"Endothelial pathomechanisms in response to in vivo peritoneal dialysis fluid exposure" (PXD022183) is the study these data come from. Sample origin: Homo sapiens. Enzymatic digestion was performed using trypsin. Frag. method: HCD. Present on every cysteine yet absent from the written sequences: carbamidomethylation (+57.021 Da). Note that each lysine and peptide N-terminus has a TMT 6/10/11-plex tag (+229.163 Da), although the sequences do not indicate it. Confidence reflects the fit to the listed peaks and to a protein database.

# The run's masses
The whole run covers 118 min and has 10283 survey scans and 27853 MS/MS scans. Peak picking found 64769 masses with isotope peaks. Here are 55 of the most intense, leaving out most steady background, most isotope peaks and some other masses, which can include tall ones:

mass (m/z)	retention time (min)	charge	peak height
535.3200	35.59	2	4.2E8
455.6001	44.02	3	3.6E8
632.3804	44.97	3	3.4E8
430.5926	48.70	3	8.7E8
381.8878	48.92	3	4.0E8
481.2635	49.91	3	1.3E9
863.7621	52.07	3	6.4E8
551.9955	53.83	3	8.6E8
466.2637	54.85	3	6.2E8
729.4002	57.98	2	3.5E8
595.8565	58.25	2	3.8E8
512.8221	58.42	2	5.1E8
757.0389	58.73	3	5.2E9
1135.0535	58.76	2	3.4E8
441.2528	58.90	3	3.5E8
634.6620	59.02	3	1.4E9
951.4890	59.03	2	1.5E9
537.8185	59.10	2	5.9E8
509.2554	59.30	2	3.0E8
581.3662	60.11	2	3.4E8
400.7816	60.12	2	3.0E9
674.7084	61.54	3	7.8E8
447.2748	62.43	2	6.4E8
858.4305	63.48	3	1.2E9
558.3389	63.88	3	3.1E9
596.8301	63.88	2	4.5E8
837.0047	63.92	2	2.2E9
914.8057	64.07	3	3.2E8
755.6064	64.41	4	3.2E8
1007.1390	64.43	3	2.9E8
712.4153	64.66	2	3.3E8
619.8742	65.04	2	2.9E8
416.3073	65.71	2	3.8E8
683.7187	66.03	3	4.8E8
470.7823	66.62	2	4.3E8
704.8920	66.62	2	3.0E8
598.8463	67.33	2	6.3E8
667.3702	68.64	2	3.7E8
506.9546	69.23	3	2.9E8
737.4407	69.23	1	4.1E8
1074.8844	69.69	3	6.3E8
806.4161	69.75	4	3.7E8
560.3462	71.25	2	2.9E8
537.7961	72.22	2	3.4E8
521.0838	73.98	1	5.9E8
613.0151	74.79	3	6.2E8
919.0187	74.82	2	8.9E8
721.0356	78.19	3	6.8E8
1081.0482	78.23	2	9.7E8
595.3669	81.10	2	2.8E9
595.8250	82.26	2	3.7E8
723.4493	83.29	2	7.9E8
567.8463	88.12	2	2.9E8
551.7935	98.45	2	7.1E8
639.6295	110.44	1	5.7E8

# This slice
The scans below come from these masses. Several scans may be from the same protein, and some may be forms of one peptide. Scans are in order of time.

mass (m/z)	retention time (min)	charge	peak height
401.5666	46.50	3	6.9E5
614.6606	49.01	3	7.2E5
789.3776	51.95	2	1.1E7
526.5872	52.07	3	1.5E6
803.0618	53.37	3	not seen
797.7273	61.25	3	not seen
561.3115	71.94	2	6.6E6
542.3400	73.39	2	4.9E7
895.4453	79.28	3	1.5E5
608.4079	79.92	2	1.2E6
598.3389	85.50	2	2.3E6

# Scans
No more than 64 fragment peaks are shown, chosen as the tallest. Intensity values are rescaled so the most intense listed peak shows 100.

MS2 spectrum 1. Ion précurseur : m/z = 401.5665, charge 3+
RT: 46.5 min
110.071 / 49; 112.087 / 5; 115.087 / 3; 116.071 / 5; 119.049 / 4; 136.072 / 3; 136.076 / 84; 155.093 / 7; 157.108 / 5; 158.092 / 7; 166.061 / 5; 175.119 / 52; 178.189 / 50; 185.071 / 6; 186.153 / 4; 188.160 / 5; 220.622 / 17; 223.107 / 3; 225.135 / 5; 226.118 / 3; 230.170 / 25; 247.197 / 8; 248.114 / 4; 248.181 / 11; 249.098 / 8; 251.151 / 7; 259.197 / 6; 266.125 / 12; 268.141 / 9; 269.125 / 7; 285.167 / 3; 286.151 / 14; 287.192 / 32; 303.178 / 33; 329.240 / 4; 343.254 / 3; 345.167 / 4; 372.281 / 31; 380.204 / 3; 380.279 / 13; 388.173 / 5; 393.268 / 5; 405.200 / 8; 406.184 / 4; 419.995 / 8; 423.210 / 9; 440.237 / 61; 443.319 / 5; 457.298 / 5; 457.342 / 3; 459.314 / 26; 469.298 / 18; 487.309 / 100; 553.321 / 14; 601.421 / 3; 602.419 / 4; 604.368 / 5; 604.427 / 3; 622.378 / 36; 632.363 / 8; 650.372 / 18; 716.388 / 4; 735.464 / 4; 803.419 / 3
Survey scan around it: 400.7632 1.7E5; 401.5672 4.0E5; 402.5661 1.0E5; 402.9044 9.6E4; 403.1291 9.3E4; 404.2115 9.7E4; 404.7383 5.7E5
Peak labels: 110.07 (immonium H) | 112.09 (immonium R-NH3) | 136.08 (immonium Y) | 157.11 (y1-H2O) | 158.09 (y1-NH3) | 175.12 (y1) | 220.62 (y3++) | 230.17 (tag ion) | 251.15 (internal-IH) | 259.20 (a1) | 266.13 (internal-HQ) | 285.17 (y2-H2O) | 286.15 (y2-NH3) | 287.19 (b1) | 303.18 (y2) | 372.28 (a2) | 423.21 (y3-NH3) | 440.24 (y3) | 459.31 (a3) | 469.30 (b3-H2O) | 487.31 (b3) | 553.32 (y4) | 622.38 (a4) | 632.36 (b4-H2O) | 650.37 (b4) | 716.39 (y5) | 803.42 (y6)
Peptide: GLSYIHQR (99%)
Protein: Cyclin-dependent kinase 14 (CDK14, O94921)

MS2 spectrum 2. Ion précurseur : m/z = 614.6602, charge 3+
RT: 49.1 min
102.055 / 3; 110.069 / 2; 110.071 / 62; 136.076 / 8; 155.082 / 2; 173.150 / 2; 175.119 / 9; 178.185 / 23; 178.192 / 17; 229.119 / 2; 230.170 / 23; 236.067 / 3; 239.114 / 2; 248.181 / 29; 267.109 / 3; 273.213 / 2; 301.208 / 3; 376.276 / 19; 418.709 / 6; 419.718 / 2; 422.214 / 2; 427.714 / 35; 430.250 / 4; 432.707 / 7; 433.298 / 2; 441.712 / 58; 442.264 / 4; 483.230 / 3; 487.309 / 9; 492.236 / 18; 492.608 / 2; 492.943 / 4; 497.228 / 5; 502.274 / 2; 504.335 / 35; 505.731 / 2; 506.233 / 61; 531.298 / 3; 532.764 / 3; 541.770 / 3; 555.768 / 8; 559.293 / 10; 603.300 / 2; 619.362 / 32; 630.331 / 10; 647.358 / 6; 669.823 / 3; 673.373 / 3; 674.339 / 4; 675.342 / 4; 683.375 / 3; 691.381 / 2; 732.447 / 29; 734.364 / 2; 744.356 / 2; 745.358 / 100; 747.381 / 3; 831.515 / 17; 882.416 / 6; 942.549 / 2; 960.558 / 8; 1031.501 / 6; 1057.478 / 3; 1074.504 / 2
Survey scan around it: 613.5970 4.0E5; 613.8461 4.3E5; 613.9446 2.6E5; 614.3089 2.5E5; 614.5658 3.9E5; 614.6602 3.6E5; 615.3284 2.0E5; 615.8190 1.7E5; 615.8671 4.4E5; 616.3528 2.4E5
Peak labels: 102.06 (immonium E) | 110.07 (immonium H) | 229.12 (internal-EV) | 230.17 (tag ion) | 239.11 (internal-HE-CO) | 267.11 (internal-HE) | 273.21 (a1) | 301.21 (b1) | 376.28 (y1) | 430.25 (b2) | 432.71 (b6-H2O++) | 441.71 (b6++) | 487.31 (y2-NH3) | 497.23 (b7-H2O++) | 504.34 (y2) | 506.23 (b7++) | 531.30 (a3) | 555.77 (b8++) | 559.29 (b3) | 603.30 (b9-H2O++) | 619.36 (y3) | 630.33 (b4) | 669.82 (b10++) | 732.45 (y4) | 745.36 (b5) | 831.52 (y5) | 882.42 (b6) | 942.55 (y6-H2O) | 960.56 (y6)
Peptide: AEEADHEVLDQK (99%)
Protein: Golgin subfamily B member 1 (GOLGB1, Q14789)

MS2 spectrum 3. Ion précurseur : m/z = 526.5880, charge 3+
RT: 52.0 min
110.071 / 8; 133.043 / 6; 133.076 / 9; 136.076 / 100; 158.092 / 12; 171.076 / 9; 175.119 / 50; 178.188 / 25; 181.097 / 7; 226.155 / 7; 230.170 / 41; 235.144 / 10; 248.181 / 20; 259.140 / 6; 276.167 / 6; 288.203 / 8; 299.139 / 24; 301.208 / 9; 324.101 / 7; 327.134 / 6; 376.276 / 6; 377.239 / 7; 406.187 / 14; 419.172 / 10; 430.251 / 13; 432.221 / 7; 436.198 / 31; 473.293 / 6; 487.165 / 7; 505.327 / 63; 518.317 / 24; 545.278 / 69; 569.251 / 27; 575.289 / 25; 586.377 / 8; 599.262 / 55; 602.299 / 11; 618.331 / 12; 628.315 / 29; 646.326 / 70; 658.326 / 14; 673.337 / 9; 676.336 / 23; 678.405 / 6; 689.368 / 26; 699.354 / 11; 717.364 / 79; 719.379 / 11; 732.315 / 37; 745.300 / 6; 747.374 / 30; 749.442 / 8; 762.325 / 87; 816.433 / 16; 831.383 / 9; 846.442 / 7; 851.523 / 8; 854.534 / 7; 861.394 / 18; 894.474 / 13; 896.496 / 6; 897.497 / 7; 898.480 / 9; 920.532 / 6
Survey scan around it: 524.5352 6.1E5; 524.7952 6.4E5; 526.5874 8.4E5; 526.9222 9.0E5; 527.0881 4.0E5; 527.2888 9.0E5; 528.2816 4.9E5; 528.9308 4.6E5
Peak labels: 133.04 (immonium C(cam)) | 136.08 (immonium Y) | 158.09 (y1-NH3) | 175.12 (y1) | 230.17 (tag ion) | 406.19 (y3) | 487.17 (internal-YYC) | 569.25 (y4) | 575.29 (b3) | 658.33 (b4-H2O) | 676.34 (b4) | 719.38 (a5) | 732.32 (y5) | 747.37 (b5) | 831.38 (y6) | 846.44 (b6)
Peptide: TEDTAVYYCAR (98%)
Protein: Immunoglobulin heavy variable 3-72 (IGHV3-72, A0A0B4J1Y9)
Apparently also in the isolation window: AEDTGIYYCTR/3 at m/z 526.59, with 276.17 (y2) | 430.25 (b2) | 436.20 (y3) | 545.28 (b3) | 599.26 (y4) | 646.33 (b4) | 762.33 (y5) | 816.43 (b6)

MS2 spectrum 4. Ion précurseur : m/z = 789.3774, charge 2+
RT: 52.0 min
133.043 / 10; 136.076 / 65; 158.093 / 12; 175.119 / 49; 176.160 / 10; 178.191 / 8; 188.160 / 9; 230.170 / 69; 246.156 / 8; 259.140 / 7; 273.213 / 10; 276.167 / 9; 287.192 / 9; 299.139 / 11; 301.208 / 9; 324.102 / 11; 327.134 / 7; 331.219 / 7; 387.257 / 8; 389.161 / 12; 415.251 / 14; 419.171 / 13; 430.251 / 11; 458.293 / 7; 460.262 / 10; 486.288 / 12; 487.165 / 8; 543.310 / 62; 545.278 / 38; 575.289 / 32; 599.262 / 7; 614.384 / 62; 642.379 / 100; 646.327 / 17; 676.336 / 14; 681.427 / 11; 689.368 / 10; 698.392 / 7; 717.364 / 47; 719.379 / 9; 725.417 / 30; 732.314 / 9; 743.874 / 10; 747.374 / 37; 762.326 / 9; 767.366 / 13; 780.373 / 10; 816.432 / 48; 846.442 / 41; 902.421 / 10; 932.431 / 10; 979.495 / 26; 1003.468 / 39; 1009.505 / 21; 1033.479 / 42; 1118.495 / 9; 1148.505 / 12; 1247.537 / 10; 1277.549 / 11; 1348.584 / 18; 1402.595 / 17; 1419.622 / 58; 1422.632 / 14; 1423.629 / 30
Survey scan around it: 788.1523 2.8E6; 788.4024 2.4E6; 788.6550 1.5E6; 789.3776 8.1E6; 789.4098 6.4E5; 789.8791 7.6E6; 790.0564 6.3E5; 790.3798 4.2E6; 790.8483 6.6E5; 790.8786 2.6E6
Same neutral mass as scan 3, in a different charge state and at about the same time. Recurring here: that scan's b3, b4, b5, b6, y1 and y5.
Peak labels: 133.04 (immonium C(cam)) | 136.08 (immonium Y) | 158.09 (y1-NH3) | 175.12 (y1) | 230.17 (tag ion) | 246.16 (y2) | 331.22 (b1) | 389.16 (y3-NH3) | 460.26 (b2) | 487.17 (internal-YYC) | 575.29 (b3) | 676.34 (b4) | 719.38 (a5) | 732.31 (y5) | 747.37 (b5) | 780.37 (prec-H2O++) | 846.44 (b6) | 902.42 (y7) | 1003.47 (y8) | 1009.51 (b7) | 1118.50 (y9) | 1247.54 (y10)
Peptide: TEDTAVYYCAR (99%)
Protein: Immunoglobulin heavy variable 3-72 (IGHV3-72, A0A0B4J1Y9)
Apparently also in the isolation window: AEDTGIYYCTR/2 at m/z 789.38, with 276.17 (y2) | 430.25 (b2) | 545.28 (b3) | 599.26 (y4) | 646.33 (b4) | 762.33 (y5) | 816.43 (b6) | 932.43 (y7) | 979.50 (b7) | 1033.48 (y8) | 1148.51 (y9) | 1277.55 (y10)

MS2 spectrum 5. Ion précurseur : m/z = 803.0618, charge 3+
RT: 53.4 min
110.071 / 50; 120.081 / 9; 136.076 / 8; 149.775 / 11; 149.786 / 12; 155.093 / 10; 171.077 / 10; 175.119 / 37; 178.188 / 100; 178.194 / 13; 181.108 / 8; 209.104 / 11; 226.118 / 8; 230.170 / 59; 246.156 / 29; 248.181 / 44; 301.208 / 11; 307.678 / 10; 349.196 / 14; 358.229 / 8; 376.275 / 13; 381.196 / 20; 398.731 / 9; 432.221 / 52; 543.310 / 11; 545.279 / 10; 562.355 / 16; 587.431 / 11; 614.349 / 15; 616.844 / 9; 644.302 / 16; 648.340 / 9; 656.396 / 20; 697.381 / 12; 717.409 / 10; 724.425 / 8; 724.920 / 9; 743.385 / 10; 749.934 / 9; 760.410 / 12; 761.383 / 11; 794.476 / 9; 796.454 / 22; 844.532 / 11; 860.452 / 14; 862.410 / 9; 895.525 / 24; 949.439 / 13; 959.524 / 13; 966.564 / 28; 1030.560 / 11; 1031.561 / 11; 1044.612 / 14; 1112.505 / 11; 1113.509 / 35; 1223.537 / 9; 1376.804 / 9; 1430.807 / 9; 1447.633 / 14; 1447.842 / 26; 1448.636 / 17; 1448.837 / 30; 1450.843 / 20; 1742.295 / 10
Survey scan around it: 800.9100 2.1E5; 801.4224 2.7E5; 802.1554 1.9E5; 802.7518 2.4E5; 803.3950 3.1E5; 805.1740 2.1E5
Peak labels: 110.07 (immonium H) | 120.08 (immonium F) | 136.08 (immonium Y) | 175.12 (y1) | 230.17 (tag ion) | 246.16 (y2) | 358.23 (b1) | 432.22 (y4) | 614.35 (b3) | 644.30 (y6) | 648.34 (b9++) | 697.38 (b4-CH4SO) | 761.38 (b4) | 796.45 (b5-CH4SO) | 860.45 (b5) | 862.41 (y8) | 895.53 (b6-CH4SO) | 949.44 (y9) | 959.52 (b6) | 966.56 (b7-CH4SO) | 1030.56 (b7) | 1031.56 (b7 isotope) | 1112.51 (y10) | 1223.54 (y11-NH3)
Peptide: QQQM(+15.99)VVAHQYSFAPDGEAR (99%)
Protein: Tensin-3 (TNS3, Q68CZ2)

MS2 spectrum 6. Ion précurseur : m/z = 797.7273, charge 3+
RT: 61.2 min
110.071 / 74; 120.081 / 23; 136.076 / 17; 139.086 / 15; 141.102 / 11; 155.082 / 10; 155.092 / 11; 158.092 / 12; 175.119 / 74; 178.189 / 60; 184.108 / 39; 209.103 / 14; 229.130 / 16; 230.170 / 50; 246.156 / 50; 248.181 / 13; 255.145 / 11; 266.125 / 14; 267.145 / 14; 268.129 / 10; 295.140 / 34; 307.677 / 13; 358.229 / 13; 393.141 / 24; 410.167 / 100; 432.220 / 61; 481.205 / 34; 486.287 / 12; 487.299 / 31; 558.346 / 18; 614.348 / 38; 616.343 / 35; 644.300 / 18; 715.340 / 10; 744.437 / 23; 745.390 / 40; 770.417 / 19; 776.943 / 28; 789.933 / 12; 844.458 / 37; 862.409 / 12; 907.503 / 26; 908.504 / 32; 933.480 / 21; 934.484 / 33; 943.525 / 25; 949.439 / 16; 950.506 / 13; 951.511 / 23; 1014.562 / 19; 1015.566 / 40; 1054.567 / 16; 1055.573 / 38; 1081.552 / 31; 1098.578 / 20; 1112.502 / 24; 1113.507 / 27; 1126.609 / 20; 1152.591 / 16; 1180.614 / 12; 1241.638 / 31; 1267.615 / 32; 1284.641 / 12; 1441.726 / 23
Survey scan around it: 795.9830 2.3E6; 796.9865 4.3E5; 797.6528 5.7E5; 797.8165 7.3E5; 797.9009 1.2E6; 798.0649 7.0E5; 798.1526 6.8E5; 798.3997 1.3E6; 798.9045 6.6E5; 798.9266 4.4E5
Compared with scan 5, this peptide measures about 16.00 Da lighter. The peaks in common include scan 5's b3, y1, y2, y4, y6, y8, y9 and y10. Moved by the same mass: that scan's b4 to 745.39, b5 to 844.46, b6 to 943.53, b7 to 1014.56.
Peak labels: 110.07 (immonium H) | 120.08 (immonium F) | 136.08 (immonium Y) | 158.09 (y1-NH3) | 175.12 (y1) | 229.13 (y2-NH3) | 230.17 (tag ion) | 246.16 (y2) | 358.23 (b1) | 432.22 (y4) | 486.29 (b2) | 614.35 (b3) | 644.30 (y6) | 715.34 (y7) | 745.39 (b4) | 844.46 (b5) | 862.41 (y8) | 943.53 (b6) | 949.44 (y9) | 1014.56 (b7) | 1112.50 (y10) | 1113.51 (y10 isotope)
Peptide: QQQMVVAHQYSFAPDGEAR (99%)
Protein: Tensin-3 (TNS3, Q68CZ2)

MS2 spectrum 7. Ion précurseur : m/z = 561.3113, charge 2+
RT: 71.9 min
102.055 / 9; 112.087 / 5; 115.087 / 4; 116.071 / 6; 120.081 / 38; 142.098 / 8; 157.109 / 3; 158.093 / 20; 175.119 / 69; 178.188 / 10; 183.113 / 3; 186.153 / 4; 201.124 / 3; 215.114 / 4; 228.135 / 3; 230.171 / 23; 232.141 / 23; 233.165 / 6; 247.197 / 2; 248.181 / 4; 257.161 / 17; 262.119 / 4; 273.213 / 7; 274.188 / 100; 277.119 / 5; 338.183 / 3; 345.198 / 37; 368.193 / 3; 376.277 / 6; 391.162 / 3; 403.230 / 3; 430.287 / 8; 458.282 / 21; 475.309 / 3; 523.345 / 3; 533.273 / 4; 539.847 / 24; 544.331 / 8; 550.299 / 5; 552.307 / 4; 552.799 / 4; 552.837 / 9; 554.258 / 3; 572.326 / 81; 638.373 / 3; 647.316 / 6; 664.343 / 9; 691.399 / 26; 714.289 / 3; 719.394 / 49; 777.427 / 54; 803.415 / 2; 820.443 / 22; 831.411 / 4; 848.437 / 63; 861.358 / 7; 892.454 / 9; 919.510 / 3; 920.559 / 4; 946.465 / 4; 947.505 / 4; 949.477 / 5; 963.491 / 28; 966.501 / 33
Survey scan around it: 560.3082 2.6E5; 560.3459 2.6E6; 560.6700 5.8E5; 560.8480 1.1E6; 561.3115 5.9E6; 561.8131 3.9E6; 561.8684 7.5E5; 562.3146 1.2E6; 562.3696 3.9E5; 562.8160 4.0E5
Peak labels: 102.06 (immonium E) | 112.09 (immonium R-NH3) | 120.08 (immonium F) | 157.11 (y1-H2O) | 158.09 (y1-NH3) | 175.12 (y1) | 228.14 (internal-LN) | 230.17 (tag ion) | 257.16 (y2-NH3) | 262.12 (internal-NF) | 274.19 (y2) | 277.12 (internal-FE) | 345.20 (b1) | 391.16 (internal-NFE) | 403.23 (y3) | 430.29 (a2) | 458.28 (b2) | 533.27 (y4-NH3) | 544.33 (a3) | 550.30 (y4) | 552.31 (prec-H2O++) | 552.80 (prec-NH3++) | 572.33 (b3) | 647.32 (y5-NH3) | 664.34 (y5) | 691.40 (a4) | 719.39 (b4) | 777.43 (y6) | 820.44 (a5) | 831.41 (b5-NH3) | 848.44 (b5) | 919.51 (a6) | 947.51 (b6)
Peptide: DLNFEVR (99%)
Protein: ATP-binding cassette sub-family D member 3 (ABCD3, P28288)

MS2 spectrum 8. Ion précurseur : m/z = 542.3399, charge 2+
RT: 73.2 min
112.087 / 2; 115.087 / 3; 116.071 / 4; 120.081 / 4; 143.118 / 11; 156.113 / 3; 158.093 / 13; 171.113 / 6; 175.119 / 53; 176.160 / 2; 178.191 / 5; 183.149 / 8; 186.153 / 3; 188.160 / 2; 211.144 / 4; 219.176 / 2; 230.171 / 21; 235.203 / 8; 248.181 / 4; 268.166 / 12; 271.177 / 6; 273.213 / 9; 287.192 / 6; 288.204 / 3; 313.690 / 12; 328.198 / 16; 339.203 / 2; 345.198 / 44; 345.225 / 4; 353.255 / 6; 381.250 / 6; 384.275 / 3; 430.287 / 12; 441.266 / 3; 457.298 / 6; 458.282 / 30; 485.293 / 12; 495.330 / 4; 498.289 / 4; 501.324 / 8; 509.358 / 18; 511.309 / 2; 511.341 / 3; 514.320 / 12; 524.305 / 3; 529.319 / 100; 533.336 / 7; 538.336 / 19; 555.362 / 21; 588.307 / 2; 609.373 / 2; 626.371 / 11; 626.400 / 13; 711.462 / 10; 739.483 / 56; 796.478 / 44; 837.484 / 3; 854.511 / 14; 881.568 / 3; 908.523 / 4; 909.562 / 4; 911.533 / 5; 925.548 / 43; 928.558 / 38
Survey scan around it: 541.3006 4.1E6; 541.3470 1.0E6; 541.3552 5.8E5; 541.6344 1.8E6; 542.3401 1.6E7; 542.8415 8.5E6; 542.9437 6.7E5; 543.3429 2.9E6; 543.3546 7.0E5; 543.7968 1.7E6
Peak labels: 112.09 (immonium R-NH3) | 143.12 (internal-IG-CO) | 158.09 (y1-NH3) | 171.11 (internal-IG) | 175.12 (y1) | 183.15 (internal-PI-CO) | 211.14 (internal-PI) | 230.17 (tag ion) | 268.17 (internal-PIG) | 271.18 (y2-NH3) | 288.20 (y2) | 328.20 (y3-NH3) | 339.20 (internal-APIG) | 345.20 (b1) | 345.23 (y3) | 381.25 (internal-PIGI) | 430.29 (a2) | 458.28 (b2) | 501.32 (a3) | 511.31 (b3-H2O) | 529.32 (b3) | 533.34 (prec-H2O++) | 538.34 (y5-NH3) | 555.36 (y5) | 609.37 (y6-NH3) | 626.37 (b4) | 626.40 (y6) | 739.48 (y7) | 796.48 (b6) | 881.57 (a7) | 909.56 (b7)
Peptide: DLAPIGIR (99%)
Protein: 3-hydroxyacyl-CoA dehydrogenase type-2 (HSD17B10, Q99714)

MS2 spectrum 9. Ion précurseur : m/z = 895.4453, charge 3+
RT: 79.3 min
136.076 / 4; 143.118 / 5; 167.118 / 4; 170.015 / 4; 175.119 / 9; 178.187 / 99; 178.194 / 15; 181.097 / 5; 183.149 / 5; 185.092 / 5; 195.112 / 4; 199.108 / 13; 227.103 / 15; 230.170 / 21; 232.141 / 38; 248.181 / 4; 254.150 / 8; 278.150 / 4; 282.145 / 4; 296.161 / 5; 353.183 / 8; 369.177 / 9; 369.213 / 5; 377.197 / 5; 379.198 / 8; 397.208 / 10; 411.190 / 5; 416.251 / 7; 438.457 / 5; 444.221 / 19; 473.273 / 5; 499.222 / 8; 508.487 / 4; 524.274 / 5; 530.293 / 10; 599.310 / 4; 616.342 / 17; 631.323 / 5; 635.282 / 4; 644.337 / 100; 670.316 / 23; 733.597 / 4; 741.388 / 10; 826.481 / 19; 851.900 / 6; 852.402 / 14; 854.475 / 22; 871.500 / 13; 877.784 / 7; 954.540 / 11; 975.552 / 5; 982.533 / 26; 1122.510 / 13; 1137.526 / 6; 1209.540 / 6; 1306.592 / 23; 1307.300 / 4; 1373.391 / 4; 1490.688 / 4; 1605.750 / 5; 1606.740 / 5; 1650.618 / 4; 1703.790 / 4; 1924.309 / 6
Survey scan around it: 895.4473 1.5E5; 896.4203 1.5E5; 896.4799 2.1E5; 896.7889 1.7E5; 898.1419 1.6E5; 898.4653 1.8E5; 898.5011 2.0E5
Peak labels: 167.12 (internal-PP-CO) | 175.12 (y1) | 181.10 (internal-PT-H2O) | 185.09 (internal-PS) | 195.11 (internal-PP) | 199.11 (internal-PT) | 227.10 (internal-PE) | 230.17 (tag ion) | 232.14 (y2) | 278.15 (internal-PPT-H2O) | 282.15 (internal-PSP) | 296.16 (internal-PPT) | 397.21 (internal-PPTT) | 411.19 (internal-PSPE) | 416.25 (b1) | 444.22 (y4) | 473.27 (b2) | 530.29 (b3) | 616.34 (a4) | 644.34 (b4) | 670.32 (y6) | 741.39 (b5) | 826.48 (a6) | 851.90 (y16++) | 854.48 (b6) | 954.54 (a7) | 982.53 (b7) | 1122.51 (y10) | 1209.54 (y11) | 1306.59 (y12) | 1490.69 (y14-H2O) | 1605.75 (y15) | 1606.74 (y15 isotope)
Peptide: WGGNPLQPPTTPSPEPEPEPDGR (99%)
Protein: Protein-glutamine gamma-glutamyltransferase K (TGM1, P22735)

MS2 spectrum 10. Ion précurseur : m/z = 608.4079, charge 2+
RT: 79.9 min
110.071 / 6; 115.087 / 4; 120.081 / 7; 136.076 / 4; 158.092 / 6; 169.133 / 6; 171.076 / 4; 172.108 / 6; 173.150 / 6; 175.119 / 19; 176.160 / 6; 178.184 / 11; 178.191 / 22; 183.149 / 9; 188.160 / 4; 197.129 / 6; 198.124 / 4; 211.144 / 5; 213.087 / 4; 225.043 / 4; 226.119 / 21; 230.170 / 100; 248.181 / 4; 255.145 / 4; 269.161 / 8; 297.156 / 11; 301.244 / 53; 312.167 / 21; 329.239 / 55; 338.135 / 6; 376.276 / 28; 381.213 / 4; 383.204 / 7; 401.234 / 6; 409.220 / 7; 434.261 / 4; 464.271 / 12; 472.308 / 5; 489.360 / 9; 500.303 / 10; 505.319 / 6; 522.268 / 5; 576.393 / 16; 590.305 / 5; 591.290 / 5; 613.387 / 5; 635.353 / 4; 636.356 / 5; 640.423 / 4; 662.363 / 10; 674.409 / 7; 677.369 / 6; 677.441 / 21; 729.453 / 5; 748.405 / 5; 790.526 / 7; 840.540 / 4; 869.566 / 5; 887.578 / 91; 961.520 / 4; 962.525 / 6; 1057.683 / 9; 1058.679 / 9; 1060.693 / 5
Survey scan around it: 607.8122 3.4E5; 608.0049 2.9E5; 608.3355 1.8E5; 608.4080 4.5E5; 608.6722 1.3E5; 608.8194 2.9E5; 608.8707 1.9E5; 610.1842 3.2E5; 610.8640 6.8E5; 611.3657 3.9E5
Peak labels: 230.17 (tag ion) | 301.24 (a1) | 329.24 (b1) | 376.28 (y1) | 489.36 (y2) | 576.39 (y3) | 640.42 (b4) | 677.44 (y4) | 790.53 (y5) | 840.54 (b6) | 869.57 (y6-H2O) | 887.58 (y6)
Peptide: VPLTSLK (99%)
Protein: WD repeat-containing protein 37 (WDR37, Q9Y2I8)

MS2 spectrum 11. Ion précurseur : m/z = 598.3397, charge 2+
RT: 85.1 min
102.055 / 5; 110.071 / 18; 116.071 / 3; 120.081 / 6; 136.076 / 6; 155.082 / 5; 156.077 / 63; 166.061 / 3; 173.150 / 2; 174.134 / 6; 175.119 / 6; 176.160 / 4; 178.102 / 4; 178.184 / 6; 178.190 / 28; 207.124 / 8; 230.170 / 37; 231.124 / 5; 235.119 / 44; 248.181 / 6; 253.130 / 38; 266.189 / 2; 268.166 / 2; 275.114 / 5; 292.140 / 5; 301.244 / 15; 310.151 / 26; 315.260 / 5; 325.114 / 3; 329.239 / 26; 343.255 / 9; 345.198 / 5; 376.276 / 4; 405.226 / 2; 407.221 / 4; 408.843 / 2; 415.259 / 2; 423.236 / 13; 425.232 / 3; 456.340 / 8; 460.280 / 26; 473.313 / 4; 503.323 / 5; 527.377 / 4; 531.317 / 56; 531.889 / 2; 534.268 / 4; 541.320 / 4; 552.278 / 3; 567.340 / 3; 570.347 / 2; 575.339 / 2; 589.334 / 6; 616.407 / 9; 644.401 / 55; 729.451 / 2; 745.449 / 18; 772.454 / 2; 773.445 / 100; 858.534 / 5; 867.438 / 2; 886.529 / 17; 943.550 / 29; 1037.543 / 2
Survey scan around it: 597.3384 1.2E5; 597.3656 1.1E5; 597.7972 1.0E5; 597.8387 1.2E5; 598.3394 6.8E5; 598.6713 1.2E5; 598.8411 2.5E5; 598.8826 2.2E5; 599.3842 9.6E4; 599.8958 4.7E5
Peak labels: 102.06 (immonium E) | 110.07 (immonium H) | 155.08 (internal-GP) | 156.08 (y1) | 230.17 (tag ion) | 235.12 (y2-H2O) | 253.13 (y2) | 268.17 (internal-LGP) | 292.14 (y3-H2O) | 301.24 (a1) | 310.15 (y3) | 329.24 (b1) | 405.23 (y4-H2O) | 423.24 (y4) | 460.28 (b2) | 503.32 (a3) | 531.32 (b3) | 534.27 (y5-H2O) | 552.28 (y5) | 589.33 (prec-H2O++) | 616.41 (a4) | 644.40 (b4) | 745.45 (a5) | 773.45 (b5) | 858.53 (a6) | 867.44 (y8) | 886.53 (b6) | 943.55 (b7)
Peptide: VMALELGPH (99%)
Protein: L-xylulose reductase (DCXR, Q7Z4W1)

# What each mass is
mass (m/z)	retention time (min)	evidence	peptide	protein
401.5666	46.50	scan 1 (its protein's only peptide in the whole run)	GLSYIHQR	CDK14 (rests on one peptide)
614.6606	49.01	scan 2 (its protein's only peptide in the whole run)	AEEADHEVLDQK	GOLGB1 (rests on one peptide)
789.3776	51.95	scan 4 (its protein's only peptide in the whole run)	TEDTAVYYCAR	IGHV3-72 (rests on one peptide)
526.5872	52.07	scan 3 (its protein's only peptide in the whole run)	TEDTAVYYCAR	IGHV3-72 (rests on one peptide)
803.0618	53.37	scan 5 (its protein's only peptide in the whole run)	QQQM(+15.99)VVAHQYSFAPDGEAR	TNS3 (rests on one peptide)
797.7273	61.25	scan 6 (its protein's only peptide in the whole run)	QQQMVVAHQYSFAPDGEAR	TNS3 (rests on one peptide)
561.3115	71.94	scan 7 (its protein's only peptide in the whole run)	DLNFEVR	ABCD3 (rests on one peptide)
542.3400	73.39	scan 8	DLAPIGIR	HSD17B10
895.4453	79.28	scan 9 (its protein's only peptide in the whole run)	WGGNPLQPPTTPSPEPEPEPDGR	TGM1 (rests on one peptide)
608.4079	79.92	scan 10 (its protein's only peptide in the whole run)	VPLTSLK	WDR37 (rests on one peptide)
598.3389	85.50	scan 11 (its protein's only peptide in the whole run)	VMALELGPH	DCXR (rests on one peptide)